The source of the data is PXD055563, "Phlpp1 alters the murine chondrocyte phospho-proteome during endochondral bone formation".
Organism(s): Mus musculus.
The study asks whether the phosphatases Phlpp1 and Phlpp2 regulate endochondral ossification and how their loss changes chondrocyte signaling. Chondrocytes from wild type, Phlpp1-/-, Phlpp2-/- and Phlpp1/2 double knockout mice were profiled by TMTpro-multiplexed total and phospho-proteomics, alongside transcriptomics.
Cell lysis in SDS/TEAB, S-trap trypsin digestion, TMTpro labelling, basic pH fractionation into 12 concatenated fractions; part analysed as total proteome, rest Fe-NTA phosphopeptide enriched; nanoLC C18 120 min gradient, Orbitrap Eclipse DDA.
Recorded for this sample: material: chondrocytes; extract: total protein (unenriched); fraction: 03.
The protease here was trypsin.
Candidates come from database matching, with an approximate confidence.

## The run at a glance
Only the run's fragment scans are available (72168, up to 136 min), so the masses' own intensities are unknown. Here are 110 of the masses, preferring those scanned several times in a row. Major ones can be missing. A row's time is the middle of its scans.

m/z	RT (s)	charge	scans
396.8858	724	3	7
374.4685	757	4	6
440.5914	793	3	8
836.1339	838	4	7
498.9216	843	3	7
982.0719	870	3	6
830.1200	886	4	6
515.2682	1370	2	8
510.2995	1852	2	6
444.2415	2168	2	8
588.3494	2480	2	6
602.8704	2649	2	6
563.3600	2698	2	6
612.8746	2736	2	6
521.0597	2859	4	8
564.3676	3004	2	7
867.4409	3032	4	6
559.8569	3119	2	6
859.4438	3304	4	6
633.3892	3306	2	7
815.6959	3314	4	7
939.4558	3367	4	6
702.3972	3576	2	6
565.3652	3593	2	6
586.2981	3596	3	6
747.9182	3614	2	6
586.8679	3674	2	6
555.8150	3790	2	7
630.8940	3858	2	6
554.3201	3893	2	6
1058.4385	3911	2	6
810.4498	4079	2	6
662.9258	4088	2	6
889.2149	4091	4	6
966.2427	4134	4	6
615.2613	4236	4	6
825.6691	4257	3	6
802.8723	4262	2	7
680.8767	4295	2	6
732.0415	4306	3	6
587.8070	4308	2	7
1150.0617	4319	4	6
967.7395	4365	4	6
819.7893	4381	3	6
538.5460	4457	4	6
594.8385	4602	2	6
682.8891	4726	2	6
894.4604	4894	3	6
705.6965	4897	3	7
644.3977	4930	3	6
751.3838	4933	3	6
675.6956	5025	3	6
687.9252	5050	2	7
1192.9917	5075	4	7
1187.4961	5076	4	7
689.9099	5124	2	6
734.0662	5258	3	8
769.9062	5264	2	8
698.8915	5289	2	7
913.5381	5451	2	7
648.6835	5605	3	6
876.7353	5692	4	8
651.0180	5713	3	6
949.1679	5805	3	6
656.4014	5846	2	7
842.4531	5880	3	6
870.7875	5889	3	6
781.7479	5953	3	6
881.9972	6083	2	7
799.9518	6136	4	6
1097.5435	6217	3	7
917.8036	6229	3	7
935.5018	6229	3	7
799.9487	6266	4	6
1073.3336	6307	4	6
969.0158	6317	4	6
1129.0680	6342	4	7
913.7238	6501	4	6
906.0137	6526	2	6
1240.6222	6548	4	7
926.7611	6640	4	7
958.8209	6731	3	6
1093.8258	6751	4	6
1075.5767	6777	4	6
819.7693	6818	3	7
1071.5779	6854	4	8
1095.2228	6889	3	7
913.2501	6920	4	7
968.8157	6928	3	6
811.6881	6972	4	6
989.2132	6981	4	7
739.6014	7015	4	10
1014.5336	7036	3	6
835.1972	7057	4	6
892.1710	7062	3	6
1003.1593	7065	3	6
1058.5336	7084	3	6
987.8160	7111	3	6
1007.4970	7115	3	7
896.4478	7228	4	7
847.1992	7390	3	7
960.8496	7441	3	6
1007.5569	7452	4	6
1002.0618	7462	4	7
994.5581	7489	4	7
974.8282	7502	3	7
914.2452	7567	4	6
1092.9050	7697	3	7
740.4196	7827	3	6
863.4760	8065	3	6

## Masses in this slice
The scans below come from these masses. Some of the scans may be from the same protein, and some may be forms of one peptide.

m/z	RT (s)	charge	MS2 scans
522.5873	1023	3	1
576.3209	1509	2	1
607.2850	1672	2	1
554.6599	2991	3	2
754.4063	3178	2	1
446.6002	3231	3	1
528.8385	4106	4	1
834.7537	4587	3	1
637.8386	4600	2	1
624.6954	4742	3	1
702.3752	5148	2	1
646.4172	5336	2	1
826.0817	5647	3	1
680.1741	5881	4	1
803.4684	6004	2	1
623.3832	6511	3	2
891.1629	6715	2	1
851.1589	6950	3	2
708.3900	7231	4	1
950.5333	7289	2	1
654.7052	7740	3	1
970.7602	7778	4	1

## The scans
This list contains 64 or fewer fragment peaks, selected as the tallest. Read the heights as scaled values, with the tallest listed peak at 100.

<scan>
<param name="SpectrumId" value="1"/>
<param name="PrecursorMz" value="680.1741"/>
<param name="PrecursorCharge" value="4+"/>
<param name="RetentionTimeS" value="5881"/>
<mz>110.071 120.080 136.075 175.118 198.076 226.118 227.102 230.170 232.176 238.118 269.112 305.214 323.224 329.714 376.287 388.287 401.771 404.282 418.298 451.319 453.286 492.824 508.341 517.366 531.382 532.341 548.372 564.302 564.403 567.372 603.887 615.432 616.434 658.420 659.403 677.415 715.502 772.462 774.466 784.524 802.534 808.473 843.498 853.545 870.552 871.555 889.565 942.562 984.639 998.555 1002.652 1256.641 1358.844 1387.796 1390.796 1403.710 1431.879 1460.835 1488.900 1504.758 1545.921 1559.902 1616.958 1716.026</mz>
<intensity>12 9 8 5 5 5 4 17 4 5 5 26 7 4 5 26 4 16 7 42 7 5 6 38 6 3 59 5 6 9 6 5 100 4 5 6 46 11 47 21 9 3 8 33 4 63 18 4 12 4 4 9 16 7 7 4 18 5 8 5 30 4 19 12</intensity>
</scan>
Peak annotations:
451.319 → y1
548.372 → y2
677.415 → y3
774.466 → y4
603.887 → y5++
1431.879 → y7
1488.900 → y8
1545.921 → y9
1616.958 → y10
1716.026 → y11
404.282 → b1
517.366 → b2
616.434 → b3
715.502 → b4
802.534 → b5
889.565 → b6
1002.652 → b7
659.403 → y3-H2O
784.524 → b5-H2O
871.555 → b6-H2O
984.639 → b7-H2O
376.287 → a1
226.118 → internal-PQ
227.102 → internal-PE
658.420 → internal-PQK(+304.21)
305.214 → tag ion
Call: (+304.21)-VLVVSSIVAGGPQK(+304.21)PEPK(+304.21)
How sure: 99%

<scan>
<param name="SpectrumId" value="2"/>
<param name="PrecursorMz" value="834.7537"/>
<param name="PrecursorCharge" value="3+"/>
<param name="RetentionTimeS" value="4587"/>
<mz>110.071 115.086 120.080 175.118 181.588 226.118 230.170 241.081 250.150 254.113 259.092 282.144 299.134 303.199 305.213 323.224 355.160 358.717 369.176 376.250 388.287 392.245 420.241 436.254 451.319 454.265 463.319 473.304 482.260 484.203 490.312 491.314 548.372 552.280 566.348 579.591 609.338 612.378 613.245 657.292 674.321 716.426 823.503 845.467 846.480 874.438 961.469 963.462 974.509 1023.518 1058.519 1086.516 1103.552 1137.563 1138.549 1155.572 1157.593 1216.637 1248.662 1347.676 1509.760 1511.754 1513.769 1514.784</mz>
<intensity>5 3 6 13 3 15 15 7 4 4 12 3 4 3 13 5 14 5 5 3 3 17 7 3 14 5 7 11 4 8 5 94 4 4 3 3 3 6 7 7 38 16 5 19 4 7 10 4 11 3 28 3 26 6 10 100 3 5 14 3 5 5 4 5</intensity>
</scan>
Peak annotations:
175.118 → y1
674.321 → y6
874.438 → y8
961.469 → y9
1058.519 → y10
1155.572 → y11
392.245 → b1
491.314 → b2
716.426 → b4
845.467 → b5
974.509 → b6
1103.552 → b7
1216.637 → b8
1347.676 → b9
657.292 → y6-NH3
1137.563 → y11-H2O
1138.549 → y11-NH3
473.304 → b2-H2O
1086.516 → b7-NH3
463.319 → a2
226.118 → internal-PQ
241.081 → internal-EE-H2O
259.092 → internal-EE
282.144 → internal-PPS
299.134 → internal-PSN
355.160 → internal-PQE
369.176 → internal-PPSS
482.260 → internal-PPSSL
484.203 → internal-PQEE
613.245 → internal-PQEEE
305.213 → tag ion
Call: (+304.21)-SVPQEEEIMPPSSLPSNNSR
How sure: 99%

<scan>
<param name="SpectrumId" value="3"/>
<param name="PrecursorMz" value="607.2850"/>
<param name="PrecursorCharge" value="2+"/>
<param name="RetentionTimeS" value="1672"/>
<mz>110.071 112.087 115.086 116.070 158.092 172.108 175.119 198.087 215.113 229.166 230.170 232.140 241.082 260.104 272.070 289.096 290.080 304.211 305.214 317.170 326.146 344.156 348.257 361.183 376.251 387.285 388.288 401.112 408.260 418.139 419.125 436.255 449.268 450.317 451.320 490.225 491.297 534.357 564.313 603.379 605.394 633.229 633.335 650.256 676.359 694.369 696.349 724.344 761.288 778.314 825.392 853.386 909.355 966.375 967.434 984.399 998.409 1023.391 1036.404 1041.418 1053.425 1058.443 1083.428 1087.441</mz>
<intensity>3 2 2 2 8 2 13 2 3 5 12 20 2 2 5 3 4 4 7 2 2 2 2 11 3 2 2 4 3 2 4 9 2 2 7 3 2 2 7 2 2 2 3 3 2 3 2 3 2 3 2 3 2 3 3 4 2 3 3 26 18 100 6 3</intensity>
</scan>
Peak annotations:
175.119 → y1
232.140 → y2
361.183 → y3
490.225 → y4
650.256 → y5
778.314 → y6
436.255 → b1
564.313 → b2
724.344 → b3
853.386 → b4
158.092 → y1-NH3
215.113 → y2-NH3
344.156 → y3-NH3
633.229 → y5-NH3
761.288 → y6-NH3
408.260 → a1
696.349 → a3
825.392 → a4
401.112 → internal-C(+57.02)EE-H2O
418.139 → internal-QC(+57.02)E
419.125 → internal-C(+57.02)EE
112.087 → imm. R-NH3
305.214 → tag ion
Call: (+304.21)-MQC(+57.02)EEGR
How sure: 99%

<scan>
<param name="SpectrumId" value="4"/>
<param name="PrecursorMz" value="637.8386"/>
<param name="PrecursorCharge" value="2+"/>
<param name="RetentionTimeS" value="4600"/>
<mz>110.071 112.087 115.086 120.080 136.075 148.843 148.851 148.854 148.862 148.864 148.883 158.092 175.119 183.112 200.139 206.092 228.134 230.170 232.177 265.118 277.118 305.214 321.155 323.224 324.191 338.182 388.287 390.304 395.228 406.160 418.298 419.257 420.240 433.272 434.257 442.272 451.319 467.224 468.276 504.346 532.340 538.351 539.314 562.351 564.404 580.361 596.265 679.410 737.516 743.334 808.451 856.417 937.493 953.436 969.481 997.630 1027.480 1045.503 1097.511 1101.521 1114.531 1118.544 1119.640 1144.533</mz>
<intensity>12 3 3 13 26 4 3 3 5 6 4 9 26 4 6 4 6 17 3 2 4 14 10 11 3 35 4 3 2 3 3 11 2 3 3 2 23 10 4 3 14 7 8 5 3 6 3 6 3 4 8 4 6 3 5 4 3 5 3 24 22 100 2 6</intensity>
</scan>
Peak annotations:
175.119 → y1
338.182 → y2
467.224 → y3
596.265 → y4
743.334 → y5
856.417 → y6
419.257 → b1
532.340 → b2
679.410 → b3
808.451 → b4
937.493 → b5
158.092 → y1-NH3
321.155 → y2-NH3
504.346 → a2
406.160 → internal-FEE
112.087 → imm. R-NH3
120.080 → imm. F
136.075 → imm. Y
305.214 → tag ion
Call: (+304.21)-NLFEEYR
How sure: 99%

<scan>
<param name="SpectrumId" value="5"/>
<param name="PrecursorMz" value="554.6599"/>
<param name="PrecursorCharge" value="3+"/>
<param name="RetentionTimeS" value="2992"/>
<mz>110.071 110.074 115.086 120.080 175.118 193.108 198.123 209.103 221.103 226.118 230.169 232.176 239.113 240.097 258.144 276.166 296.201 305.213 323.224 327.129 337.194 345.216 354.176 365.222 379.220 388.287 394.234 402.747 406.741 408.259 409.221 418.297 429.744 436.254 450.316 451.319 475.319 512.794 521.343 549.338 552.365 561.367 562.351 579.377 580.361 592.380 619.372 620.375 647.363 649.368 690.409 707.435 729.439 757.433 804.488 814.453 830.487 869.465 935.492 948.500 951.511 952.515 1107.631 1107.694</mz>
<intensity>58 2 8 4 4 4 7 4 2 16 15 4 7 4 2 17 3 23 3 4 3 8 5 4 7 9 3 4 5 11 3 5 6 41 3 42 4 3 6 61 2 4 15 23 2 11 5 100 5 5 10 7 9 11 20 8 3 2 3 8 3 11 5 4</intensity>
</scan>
Peak annotations:
451.319 → y1
579.377 → y2
707.435 → y3
804.488 → y4
402.747 → y4++
436.254 → b1
549.338 → b2
620.375 → b3
757.433 → b4
379.220 → b4++
429.744 → b5++
561.367 → y2-H2O
562.351 → y2-NH3
690.409 → y3-NH3
394.234 → y4-NH3++
512.794 → y6-H2O++
408.259 → a1
521.343 → a2
592.380 → a3
729.439 → a4
198.123 → internal-PQ-CO
209.103 → internal-AH
221.103 → internal-HT-H2O
226.118 → internal-PQ
239.113 → internal-HT
354.176 → internal-PQQ
110.071 → imm. H
305.213 → tag ion
Call: (+304.21)-MLAHTPQQK(+304.21)
How sure: 99%

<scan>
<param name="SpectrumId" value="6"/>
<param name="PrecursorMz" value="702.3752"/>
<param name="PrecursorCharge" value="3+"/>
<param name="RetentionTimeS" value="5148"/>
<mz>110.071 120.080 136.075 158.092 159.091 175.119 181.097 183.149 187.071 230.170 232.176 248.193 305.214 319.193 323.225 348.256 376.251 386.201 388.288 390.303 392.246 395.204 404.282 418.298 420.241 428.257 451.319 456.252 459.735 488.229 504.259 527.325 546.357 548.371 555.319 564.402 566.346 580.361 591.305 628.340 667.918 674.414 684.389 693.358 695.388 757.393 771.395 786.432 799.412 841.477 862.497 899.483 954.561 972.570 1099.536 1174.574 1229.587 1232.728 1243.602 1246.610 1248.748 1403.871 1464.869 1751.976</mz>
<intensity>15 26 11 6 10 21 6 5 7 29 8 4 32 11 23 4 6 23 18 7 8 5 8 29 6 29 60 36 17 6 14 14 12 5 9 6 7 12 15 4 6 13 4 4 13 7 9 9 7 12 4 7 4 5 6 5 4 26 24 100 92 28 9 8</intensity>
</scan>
Peak annotations:
451.319 → y1
566.346 → y2
786.432 → y4
420.241 → b1
591.305 → b3
771.395 → b5-H2O
392.246 → a1
120.080 → imm. F
136.075 → imm. Y
305.214 → tag ion
Call: (+304.21)-N(+0.98)GNPTFAAVAAGYDK(+304.21)
How sure: 70%
Other candidates: anything else [30%]

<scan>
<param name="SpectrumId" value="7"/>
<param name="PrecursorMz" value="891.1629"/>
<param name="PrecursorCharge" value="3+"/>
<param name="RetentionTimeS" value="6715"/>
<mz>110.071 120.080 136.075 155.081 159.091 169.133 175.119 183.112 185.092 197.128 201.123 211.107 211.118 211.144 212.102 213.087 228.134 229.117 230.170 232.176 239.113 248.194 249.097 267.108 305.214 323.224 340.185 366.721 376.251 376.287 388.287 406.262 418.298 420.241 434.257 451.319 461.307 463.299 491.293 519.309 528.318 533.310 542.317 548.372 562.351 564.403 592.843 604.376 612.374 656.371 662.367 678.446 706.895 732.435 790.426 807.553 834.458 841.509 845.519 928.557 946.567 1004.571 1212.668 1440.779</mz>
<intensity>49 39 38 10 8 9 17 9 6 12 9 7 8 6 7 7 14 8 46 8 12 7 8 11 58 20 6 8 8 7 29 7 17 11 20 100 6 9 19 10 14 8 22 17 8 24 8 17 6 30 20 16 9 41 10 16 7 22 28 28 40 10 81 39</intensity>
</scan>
Peak annotations:
451.319 → y1
564.403 → y2
678.446 → y3
841.509 → y4
1004.571 → y5
491.293 → b1
604.376 → b2
732.435 → b3
845.519 → b4
946.567 → b5
542.317 → b6++
1212.668 → b7
656.371 → b8++
1440.779 → b9
834.458 → b11++
928.557 → b5-H2O
533.310 → b6-H2O++
463.299 → a1
201.123 → internal-EV-CO
211.107 → internal-EV-H2O
211.118 → internal-TH-CO
228.134 → internal-VQ
229.117 → internal-EV
239.113 → internal-TH
249.097 → internal-HE-H2O
267.108 → internal-HE
110.071 → imm. H
136.075 → imm. Y
159.091 → imm. W
305.214 → tag ion
Call: (+304.21)-WLQLTHEVEVQYYNIK(+304.21)
How sure: 99%

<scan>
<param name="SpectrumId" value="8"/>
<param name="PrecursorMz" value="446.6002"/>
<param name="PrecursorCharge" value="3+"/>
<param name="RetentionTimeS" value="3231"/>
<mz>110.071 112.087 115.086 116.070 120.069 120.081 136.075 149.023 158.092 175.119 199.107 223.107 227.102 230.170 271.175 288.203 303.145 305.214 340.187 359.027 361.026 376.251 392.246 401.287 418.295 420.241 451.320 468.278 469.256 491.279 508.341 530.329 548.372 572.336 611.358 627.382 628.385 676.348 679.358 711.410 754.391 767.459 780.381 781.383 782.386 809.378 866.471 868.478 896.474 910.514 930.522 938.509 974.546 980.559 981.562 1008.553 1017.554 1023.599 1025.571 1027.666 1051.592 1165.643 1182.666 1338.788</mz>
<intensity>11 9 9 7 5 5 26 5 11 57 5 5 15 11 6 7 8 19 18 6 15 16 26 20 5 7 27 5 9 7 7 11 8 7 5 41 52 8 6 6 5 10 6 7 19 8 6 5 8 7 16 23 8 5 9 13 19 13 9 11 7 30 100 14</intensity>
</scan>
Peak annotations:
175.119 → y1
288.203 → y2
401.287 → y3
530.329 → y4
627.382 → y5
392.246 → b1
711.410 → b3
469.256 → b5++
158.092 → y1-NH3
271.175 → y2-NH3
340.187 → internal-PEL
112.087 → imm. R-NH3
136.075 → imm. Y
305.214 → tag ion
Call: (+304.21)-SYRPELIR
How sure: 99%

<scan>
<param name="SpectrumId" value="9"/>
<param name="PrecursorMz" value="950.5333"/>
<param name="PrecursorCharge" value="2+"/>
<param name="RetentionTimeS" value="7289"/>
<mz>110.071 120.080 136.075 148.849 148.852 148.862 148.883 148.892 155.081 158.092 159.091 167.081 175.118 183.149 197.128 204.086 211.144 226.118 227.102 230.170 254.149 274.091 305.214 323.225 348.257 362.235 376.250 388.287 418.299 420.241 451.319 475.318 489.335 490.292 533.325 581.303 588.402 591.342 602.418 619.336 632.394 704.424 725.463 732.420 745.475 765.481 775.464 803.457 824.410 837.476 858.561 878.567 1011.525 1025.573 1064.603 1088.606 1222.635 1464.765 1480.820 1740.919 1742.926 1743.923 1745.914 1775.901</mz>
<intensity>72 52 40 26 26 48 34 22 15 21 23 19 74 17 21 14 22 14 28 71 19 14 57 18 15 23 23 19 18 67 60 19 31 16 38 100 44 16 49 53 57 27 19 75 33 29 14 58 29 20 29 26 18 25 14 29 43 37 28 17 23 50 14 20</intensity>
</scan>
Peak annotations:
175.118 → y1
581.303 → y5
420.241 → b1
533.325 → b2
632.394 → b3
745.475 → b4
858.561 → b5
158.092 → y1-NH3
120.080 → imm. F
305.214 → tag ion
Call: (+304.21)-DIVILFTPDFTASR picked at isotope +1
How sure: 99%

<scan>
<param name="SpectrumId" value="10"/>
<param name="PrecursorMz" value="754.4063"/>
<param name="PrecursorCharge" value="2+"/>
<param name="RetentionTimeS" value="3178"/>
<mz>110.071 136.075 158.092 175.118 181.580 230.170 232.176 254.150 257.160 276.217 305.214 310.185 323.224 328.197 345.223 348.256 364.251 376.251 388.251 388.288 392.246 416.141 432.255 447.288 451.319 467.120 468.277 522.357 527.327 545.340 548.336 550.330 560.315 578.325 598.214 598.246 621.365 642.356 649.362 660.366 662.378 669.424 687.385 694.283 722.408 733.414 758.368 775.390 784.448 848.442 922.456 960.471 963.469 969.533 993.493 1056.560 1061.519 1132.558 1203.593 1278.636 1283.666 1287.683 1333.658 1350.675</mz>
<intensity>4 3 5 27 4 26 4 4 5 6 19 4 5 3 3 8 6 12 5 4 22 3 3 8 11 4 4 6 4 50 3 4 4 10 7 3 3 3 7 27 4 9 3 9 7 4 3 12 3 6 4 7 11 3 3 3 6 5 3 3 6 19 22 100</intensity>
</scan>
Peak annotations:
175.118 → y1
345.223 → y3
432.255 → y4
545.340 → y5
660.366 → y6
775.390 → y7
960.471 → y10
1061.519 → y11
1132.558 → y12
376.251 → b1
447.288 → b2
548.336 → b3
662.378 → b5
733.414 → b6
848.442 → b7
963.469 → b8
158.092 → y1-NH3
257.160 → y2-NH3
328.197 → y3-NH3
527.327 → y5-H2O
642.356 → y6-H2O
758.368 → y7-NH3
348.256 → a1
305.214 → tag ion
Call: (+304.21)-AATGGADDLSAVR
How sure: 99%

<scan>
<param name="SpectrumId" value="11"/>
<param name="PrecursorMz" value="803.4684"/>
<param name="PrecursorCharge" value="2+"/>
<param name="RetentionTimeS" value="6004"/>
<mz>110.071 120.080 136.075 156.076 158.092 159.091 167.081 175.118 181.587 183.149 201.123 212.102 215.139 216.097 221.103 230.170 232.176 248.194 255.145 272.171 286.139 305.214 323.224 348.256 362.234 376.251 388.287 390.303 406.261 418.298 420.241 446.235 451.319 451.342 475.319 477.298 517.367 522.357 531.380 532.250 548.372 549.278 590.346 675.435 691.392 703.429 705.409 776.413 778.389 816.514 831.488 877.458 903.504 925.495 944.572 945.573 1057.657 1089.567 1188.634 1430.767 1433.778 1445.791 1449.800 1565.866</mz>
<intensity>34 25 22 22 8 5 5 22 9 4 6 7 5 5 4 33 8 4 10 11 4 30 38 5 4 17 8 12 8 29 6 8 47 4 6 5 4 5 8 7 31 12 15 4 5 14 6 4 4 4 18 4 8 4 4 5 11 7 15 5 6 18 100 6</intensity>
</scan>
Peak annotations:
175.118 → y1
549.278 → y5
903.504 → y8
1089.567 → y10
1188.634 → y11
418.298 → b1
517.367 → b2
703.429 → b4
816.514 → b5
1057.657 → b7
158.092 → y1-NH3
532.250 → y5-NH3
390.303 → a1
675.435 → a4
212.102 → internal-PGG
286.139 → internal-VGE
136.075 → imm. Y
305.214 → tag ion
Call: (+304.21)-IVGELLQPGGYR
How sure: 98%

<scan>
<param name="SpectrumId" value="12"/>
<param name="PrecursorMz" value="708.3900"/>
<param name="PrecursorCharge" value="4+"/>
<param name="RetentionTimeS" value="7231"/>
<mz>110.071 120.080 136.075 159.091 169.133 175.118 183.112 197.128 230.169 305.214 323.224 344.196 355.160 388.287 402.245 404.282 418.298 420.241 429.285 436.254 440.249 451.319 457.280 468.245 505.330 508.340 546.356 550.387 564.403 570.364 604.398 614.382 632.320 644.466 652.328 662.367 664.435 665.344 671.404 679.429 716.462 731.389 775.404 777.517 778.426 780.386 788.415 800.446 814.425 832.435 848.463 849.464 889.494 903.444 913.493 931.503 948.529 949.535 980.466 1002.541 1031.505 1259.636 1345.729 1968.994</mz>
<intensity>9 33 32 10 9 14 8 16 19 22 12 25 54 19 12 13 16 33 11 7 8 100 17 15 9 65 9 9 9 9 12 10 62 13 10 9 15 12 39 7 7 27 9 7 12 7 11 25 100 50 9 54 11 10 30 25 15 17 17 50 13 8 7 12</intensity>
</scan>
Peak annotations:
451.319 → y1
508.340 → y2
671.404 → y3
800.446 → y4
1259.636 → y9
420.241 → b1
632.320 → b3
731.389 → b4
832.435 → b5
931.503 → b6
1002.541 → b7
1345.729 → b10
814.425 → b5-H2O
913.493 → b6-H2O
169.133 → internal-PV-CO
197.128 → internal-PV
344.196 → internal-PVF
457.280 → internal-PVFL
570.364 → internal-PVFLL
120.080 → imm. F
136.075 → imm. Y
305.214 → tag ion
Call: (+304.21)-DPDVTVAPVFLLGESSVEYGK(+304.21)
How sure: 99%

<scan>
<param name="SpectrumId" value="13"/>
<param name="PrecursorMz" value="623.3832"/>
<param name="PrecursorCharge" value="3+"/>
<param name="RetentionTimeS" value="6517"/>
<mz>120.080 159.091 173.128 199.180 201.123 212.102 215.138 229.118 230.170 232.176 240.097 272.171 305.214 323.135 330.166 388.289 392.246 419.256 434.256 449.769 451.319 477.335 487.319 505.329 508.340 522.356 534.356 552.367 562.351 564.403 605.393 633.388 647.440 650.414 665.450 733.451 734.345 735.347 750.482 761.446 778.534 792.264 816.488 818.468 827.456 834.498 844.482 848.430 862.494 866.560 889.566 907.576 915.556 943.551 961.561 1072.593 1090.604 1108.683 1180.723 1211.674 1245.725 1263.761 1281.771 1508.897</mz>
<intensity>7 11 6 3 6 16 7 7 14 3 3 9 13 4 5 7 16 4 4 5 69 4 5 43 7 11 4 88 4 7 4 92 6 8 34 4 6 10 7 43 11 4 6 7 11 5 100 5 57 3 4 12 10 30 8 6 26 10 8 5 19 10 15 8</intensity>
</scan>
Peak annotations:
451.319 → y1
552.367 → y2
665.450 → y3
778.534 → y4
907.576 → y5
392.246 → b1
505.329 → b2
633.388 → b3
761.446 → b4
862.494 → b5
961.561 → b6
1090.604 → b7
534.356 → y2-H2O
647.440 → y3-H2O
889.566 → y5-H2O
487.319 → b2-H2O
844.482 → b5-H2O
943.551 → b6-H2O
1072.593 → b7-H2O
477.335 → a2
605.393 → a3
733.451 → a4
834.498 → a5
173.128 → internal-TV-CO
201.123 → internal-TV
215.138 → internal-LT
229.118 → internal-VE
330.166 → internal-TVE
305.214 → tag ion
Call: (+304.21)-SLQQTVELLTK(+304.21)
How sure: 99%

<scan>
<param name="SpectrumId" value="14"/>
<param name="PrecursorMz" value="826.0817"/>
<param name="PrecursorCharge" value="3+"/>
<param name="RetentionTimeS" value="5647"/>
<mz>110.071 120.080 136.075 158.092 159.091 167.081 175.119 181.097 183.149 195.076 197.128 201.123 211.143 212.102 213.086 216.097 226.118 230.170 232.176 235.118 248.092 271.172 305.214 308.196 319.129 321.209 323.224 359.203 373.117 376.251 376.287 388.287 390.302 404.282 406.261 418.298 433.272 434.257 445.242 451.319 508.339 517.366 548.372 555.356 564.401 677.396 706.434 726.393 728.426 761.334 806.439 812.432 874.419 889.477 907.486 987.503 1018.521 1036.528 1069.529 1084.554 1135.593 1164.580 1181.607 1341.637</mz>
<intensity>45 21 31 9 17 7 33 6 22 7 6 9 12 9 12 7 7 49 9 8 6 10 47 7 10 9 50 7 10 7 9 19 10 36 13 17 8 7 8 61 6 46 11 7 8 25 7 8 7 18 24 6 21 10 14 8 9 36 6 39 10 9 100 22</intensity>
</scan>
Peak annotations:
175.119 → y1
359.203 → y3
761.334 → y6
874.419 → y7
987.503 → y8
1084.554 → y9
1181.607 → y10
1341.637 → y11
404.282 → b1
517.366 → b2
677.396 → b3
806.439 → b4
907.486 → b5
1036.528 → b6
1135.593 → b7
158.092 → y1-NH3
1164.580 → y10-NH3
889.477 → b5-H2O
1018.521 → b6-H2O
376.287 → a1
183.149 → internal-PL-CO
211.143 → internal-PL
212.102 → internal-NP
308.196 → internal-PPL
305.214 → tag ion
Call: (+304.21)-VLC(+57.02)ETEVC(+57.02)PPLLC(+57.02)QNPSR
How sure: 99%

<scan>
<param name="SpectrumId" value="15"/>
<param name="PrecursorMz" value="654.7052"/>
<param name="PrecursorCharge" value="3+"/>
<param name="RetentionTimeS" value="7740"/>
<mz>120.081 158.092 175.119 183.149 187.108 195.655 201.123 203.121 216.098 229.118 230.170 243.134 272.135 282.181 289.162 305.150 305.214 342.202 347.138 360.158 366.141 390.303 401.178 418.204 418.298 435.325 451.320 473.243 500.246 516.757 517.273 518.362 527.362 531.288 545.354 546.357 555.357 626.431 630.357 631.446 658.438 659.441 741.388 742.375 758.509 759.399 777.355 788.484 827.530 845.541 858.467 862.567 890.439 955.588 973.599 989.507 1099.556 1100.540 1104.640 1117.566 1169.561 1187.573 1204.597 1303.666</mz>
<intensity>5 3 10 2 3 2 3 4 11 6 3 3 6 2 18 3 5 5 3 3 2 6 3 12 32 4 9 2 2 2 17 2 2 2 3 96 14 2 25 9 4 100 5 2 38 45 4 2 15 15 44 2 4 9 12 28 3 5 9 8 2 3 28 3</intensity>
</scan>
Peak annotations:
175.119 → y1
289.162 → y2
418.204 → y3
517.273 → y4
630.357 → y5
759.399 → y6
858.467 → y7
989.507 → y8
1117.566 → y9
1204.597 → y10
1303.666 → y11
418.298 → b1
546.357 → b2
659.441 → b3
758.509 → b4
845.541 → b5
973.599 → b6
1104.640 → b7
158.092 → y1-NH3
272.135 → y2-NH3
401.178 → y3-NH3
500.246 → y4-NH3
741.388 → y6-H2O
742.375 → y6-NH3
1099.556 → y9-H2O
1100.540 → y9-NH3
1187.573 → y10-NH3
827.530 → b5-H2O
955.588 → b6-H2O
390.303 → a1
518.362 → a2
631.446 → a3
187.108 → internal-VS
201.123 → internal-VE-CO
216.098 → internal-SQ
229.118 → internal-VE
243.134 → internal-EL
342.202 → internal-VEL
347.138 → internal-SQM
360.158 → internal-MVE
473.243 → internal-MVEL
305.214 → tag ion
Call: (+304.21)-IQIVSQMVELVENR
How sure: 99%

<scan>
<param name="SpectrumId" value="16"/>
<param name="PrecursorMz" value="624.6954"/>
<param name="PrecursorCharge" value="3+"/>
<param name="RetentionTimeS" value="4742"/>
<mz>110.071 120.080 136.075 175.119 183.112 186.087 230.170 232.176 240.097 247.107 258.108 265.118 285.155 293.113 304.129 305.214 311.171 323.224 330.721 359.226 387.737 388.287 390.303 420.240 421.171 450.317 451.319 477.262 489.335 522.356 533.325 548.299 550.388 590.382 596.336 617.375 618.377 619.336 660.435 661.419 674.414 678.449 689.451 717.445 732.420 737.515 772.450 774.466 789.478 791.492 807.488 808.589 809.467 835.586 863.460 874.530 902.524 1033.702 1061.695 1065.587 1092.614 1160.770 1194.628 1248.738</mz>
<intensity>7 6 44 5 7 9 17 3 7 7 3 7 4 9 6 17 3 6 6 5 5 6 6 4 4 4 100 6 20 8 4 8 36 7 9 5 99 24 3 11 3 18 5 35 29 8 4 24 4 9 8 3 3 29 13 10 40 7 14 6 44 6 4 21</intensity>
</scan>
Peak annotations:
451.319 → y1
550.388 → y2
678.449 → y3
807.488 → y4
489.335 → b2
618.377 → b3
717.445 → b4
774.466 → b5
902.524 → b6
1065.587 → b7
1194.628 → b8
660.435 → y3-H2O
661.419 → y3-NH3
789.478 → y4-H2O
477.262 → y5-NH3++
619.336 → y8-NH3++
390.303 → a1
590.382 → a3
689.451 → a4
874.530 → a6
186.087 → internal-GQ
240.097 → internal-EQ-H2O
258.108 → internal-EQ
265.118 → internal-YE-CO
285.155 → internal-VGQ
293.113 → internal-YE
421.171 → internal-QYE
136.075 → imm. Y
305.214 → tag ion
Call: (+304.21)-LAEVGQYEQVK(+304.21)
How sure: 99%

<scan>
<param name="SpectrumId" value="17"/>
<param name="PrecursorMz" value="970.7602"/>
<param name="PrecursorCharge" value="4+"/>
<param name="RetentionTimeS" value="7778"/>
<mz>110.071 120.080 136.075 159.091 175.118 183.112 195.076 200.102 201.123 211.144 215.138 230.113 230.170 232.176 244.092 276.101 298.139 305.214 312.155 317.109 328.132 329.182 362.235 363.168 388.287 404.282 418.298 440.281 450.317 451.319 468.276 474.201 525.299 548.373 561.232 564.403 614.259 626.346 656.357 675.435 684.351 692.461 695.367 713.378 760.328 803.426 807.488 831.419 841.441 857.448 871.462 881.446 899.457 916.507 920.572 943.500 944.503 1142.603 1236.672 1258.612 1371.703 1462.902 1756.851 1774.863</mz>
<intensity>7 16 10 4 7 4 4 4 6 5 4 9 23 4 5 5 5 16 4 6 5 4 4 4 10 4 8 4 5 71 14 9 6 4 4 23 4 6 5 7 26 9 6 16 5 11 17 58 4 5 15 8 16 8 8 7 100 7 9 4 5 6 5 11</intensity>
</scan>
Peak annotations:
451.319 → y1
564.403 → y2
692.461 → y3
807.488 → y4
920.572 → y5
1236.672 → y8
468.276 → b1
684.351 → b3
831.419 → b4
944.503 → b5
1142.603 → b7
1774.863 → b13
675.435 → y3-NH3
1756.851 → b13-H2O
440.281 → a1
656.357 → a3
803.426 → a4
916.507 → a5
183.112 → internal-VT-H2O
200.102 → internal-AQ
201.123 → internal-VT
211.144 → internal-LP
215.138 → internal-TL
230.113 → internal-TQ
244.092 → internal-DQ
276.101 → internal-M(+15.99)Q
317.109 → internal-SND
329.182 → internal-VTQ
474.201 → internal-PTM(+15.99)Q
561.232 → internal-PTM(+15.99)QS
120.080 → imm. F
136.075 → imm. Y
305.214 → tag ion
Call: (+304.21)-YSEFLPTM(+15.99)QSAQALVTQVDTLSNDIDQLK(+304.21)
How sure: 90%

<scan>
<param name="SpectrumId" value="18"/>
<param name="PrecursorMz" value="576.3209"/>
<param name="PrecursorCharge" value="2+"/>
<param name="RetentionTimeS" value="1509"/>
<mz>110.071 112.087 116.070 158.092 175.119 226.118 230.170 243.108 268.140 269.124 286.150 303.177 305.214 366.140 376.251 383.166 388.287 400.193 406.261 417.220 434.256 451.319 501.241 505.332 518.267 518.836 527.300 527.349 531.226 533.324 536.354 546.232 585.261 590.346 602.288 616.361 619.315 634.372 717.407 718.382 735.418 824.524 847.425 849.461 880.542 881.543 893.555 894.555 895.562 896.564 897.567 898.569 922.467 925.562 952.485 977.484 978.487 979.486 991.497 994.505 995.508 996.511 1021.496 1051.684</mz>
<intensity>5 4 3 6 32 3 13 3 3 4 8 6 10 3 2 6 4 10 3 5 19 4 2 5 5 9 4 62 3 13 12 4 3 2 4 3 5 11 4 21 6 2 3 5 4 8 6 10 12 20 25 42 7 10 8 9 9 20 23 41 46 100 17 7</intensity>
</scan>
Peak annotations:
175.119 → y1
303.177 → y2
417.220 → y3
518.267 → y4
619.315 → y5
718.382 → y6
434.256 → b1
533.324 → b2
634.372 → b3
735.418 → b4
849.461 → b5
158.092 → y1-NH3
286.150 → y2-NH3
400.193 → y3-NH3
501.241 → y4-NH3
602.288 → y5-NH3
616.361 → b3-H2O
717.407 → b4-H2O
406.261 → a1
505.332 → a2
112.087 → imm. R-NH3
305.214 → tag ion
Call: (+304.21)-EVTTNQR
How sure: 99%

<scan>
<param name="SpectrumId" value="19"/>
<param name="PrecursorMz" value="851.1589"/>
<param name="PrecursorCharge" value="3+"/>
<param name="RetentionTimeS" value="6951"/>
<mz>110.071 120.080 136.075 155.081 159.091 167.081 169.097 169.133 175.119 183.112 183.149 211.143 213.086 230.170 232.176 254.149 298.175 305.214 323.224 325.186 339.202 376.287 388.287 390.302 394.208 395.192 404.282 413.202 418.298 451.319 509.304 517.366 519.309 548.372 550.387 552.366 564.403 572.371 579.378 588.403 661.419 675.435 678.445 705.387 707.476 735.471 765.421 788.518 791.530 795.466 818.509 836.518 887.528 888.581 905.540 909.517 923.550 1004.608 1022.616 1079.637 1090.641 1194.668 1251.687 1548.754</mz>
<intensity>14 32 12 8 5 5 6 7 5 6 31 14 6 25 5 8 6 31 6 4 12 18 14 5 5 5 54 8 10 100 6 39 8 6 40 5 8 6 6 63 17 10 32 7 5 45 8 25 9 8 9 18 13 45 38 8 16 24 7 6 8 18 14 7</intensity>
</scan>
Peak annotations:
451.319 → y1
550.387 → y2
678.445 → y3
791.530 → y4
888.581 → y5
1090.641 → y7
765.421 → y12++
404.282 → b1
517.366 → b2
588.403 → b3
735.471 → b4
836.518 → b5
923.550 → b6
1022.616 → b7
1079.637 → b8
1194.668 → b9
1251.687 → b10
661.419 → y3-NH3
818.509 → b5-H2O
905.540 → b6-H2O
1004.608 → b7-H2O
376.287 → a1
707.476 → a4
155.081 → internal-GP
183.149 → internal-PL-CO
211.143 → internal-PL
213.086 → internal-DP
298.175 → internal-PLS
339.202 → internal-PIQ
413.202 → internal-PLSD
120.080 → imm. F
305.214 → tag ion
Call: (+304.21)-VLAFTSVGDGPLSDPIQVK(+304.21)
How sure: 99%

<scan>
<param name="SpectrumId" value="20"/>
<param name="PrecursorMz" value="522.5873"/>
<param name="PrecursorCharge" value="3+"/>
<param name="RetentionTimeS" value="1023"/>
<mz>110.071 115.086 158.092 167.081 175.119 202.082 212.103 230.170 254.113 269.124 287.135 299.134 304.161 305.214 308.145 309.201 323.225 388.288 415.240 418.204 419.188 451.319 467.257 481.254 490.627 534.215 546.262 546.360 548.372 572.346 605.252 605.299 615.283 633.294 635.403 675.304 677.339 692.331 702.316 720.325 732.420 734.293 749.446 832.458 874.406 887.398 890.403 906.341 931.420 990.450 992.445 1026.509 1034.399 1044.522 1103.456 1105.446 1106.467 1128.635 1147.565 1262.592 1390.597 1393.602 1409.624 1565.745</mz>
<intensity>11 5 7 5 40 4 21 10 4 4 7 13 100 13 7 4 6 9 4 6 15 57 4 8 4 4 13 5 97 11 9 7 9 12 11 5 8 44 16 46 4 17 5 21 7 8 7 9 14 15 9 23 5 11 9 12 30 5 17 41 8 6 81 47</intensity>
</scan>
Peak annotations:
175.119 → y1
304.161 → y2
419.188 → y3
534.215 → y4
605.252 → y5
734.293 → y6
906.341 → y8
1034.399 → y10
1105.446 → y11
832.458 → b6
481.254 → b7++
1147.565 → b9
1262.592 → b10
158.092 → y1-NH3
287.135 → y2-NH3
572.346 → b3-NH3
1565.745 → parent
305.214 → tag ion
Call: (+304.21)-RAGAGDEADDER
How sure: 99%

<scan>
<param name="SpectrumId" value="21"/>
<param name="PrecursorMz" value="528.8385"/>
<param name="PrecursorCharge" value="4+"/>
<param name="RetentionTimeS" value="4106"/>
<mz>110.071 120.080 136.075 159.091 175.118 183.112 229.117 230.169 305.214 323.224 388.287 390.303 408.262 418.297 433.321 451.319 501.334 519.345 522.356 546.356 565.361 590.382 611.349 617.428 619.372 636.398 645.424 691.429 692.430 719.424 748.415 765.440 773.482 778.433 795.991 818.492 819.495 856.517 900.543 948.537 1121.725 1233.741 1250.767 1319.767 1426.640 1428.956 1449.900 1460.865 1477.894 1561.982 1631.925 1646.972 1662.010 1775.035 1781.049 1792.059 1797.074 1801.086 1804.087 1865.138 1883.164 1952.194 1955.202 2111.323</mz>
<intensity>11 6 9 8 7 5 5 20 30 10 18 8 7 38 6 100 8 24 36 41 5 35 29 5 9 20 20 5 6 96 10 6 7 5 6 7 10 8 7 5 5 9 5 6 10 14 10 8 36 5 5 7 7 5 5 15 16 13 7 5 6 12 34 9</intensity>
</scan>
Peak annotations:
451.319 → y1
522.356 → y2
1121.725 → b4
1250.767 → b5
1477.894 → b7
795.991 → b8++
1662.010 → b9
617.428 → y3-H2O
1233.741 → b5-NH3
1460.865 → b7-NH3
1449.900 → a7
305.214 → tag ion
Call: (+304.21)-K(+304.21)LRDEINLAK(+304.21)
How sure: 98%
Likely also present: (+304.21)-LTAEVENAK(+304.21)/3 at m/z 528.31, with b2 519.345, b3 590.382, y3 636.398, b4 719.424, y4 765.440, b5 818.492

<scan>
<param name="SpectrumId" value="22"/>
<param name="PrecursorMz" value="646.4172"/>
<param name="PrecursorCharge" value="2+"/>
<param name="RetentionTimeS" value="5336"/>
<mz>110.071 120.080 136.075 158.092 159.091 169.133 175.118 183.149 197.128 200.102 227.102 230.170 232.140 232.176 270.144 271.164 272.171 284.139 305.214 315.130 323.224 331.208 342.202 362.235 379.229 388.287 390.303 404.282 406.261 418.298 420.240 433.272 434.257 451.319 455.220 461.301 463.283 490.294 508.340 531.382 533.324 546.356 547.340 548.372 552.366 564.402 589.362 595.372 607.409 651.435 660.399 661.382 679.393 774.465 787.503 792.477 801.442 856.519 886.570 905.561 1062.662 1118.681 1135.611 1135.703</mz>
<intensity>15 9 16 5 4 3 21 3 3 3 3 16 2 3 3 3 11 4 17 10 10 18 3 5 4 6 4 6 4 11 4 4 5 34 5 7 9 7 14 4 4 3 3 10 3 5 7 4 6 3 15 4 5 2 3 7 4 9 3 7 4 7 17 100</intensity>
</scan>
Peak annotations:
175.118 → y1
787.503 → y7
886.570 → y8
406.261 → b1
679.393 → b4
792.477 → b5
905.561 → b6
158.092 → y1-NH3
661.382 → b4-H2O
774.465 → b5-H2O
305.214 → tag ion
Call: (+304.21)-TVSSLIIVR
How sure: 90%

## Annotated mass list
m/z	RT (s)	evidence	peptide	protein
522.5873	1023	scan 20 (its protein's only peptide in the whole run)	(+304.21)-RAGAGDEADDER	Arhgap23 (rests on one peptide)
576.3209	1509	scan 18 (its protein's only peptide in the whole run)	(+304.21)-EVTTNQR	Wrap53 (rests on one peptide)
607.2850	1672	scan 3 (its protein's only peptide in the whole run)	(+304.21)-MQC(+57.02)EEGR	Llph (rests on one peptide)
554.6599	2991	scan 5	(+304.21)-MLAHTPQQK(+304.21)	Cnot1
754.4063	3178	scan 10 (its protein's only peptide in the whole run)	(+304.21)-AATGGADDLSAVR	Fhip1b (rests on one peptide)
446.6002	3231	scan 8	(+304.21)-SYRPELIR	Dtd1
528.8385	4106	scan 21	(+304.21)-K(+304.21)LRDEINLAK(+304.21)	Stim1
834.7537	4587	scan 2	(+304.21)-SVPQEEEIMPPSSLPSNNSR	Fmr1
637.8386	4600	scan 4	(+304.21)-NLFEEYR	Cnot1
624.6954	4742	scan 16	(+304.21)-LAEVGQYEQVK(+304.21)	Cnot1
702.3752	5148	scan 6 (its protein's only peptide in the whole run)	(+304.21)-N(+0.98)GNPTFAAVAAGYDK(+304.21) (uncertain)	Tmem131, if the peptide is right (rests on one peptide)
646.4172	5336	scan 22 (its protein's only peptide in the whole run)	(+304.21)-TVSSLIIVR	Tmem131 (rests on one peptide)
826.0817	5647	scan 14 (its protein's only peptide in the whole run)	(+304.21)-VLC(+57.02)ETEVC(+57.02)PPLLC(+57.02)QNPSR	Crim1 (rests on one peptide)
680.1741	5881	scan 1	(+304.21)-VLVVSSIVAGGPQK(+304.21)PEPK(+304.21)	Fmr1
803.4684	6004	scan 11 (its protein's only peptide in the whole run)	(+304.21)-IVGELLQPGGYR	Sqle (rests on one peptide)
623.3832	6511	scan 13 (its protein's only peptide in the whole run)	(+304.21)-SLQQTVELLTK(+304.21)	Med20 (rests on one peptide)
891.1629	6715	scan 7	(+304.21)-WLQLTHEVEVQYYNIK(+304.21)	Stim1 (or a close relative)
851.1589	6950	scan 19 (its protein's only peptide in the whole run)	(+304.21)-VLAFTSVGDGPLSDPIQVK(+304.21)	Ptprs (rests on one peptide)
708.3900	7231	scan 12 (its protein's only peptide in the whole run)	(+304.21)-DPDVTVAPVFLLGESSVEYGK(+304.21)	Fads3 (rests on one peptide)
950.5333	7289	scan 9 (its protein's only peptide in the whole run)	(+304.21)-DIVILFTPDFTASR picked at isotope +1	Tmem131 (rests on one peptide)
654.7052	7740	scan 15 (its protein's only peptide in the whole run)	(+304.21)-IQIVSQMVELVENR	Ing1 (rests on one peptide)
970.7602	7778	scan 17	(+304.21)-YSEFLPTM(+15.99)QSAQALVTQVDTLSNDIDQLK(+304.21)	Zw10

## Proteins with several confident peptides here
- Scans 1 and 2: 2 peptides of Fragile X messenger ribonucleoprotein 1 (Fmr1, P35922). These scans cover residues 325-344 and 375-392 of its 614 residues.
- Scans 4, 5 and 16: 3 peptides of CCR4-NOT transcription complex subunit 1 (Cnot1, Q6ZQ08). These scans cover residues 460-470, 893-899 and 2050-2058 of its 2375 residues.
- Scans 7 and 21: 2 peptides of Stromal interaction molecule 1 (Stim1, P70302). These scans cover residues 285-294 and 350-365 of its 685 residues. 1 of the peptides could also come from a close relative.
- Scans 9 and 22: 2 peptides of Transmembrane protein 131 (Tmem131, O70472). These scans cover residues 947-955 and 1061-1074 of its 1877 residues. Scan 6 may belong here too.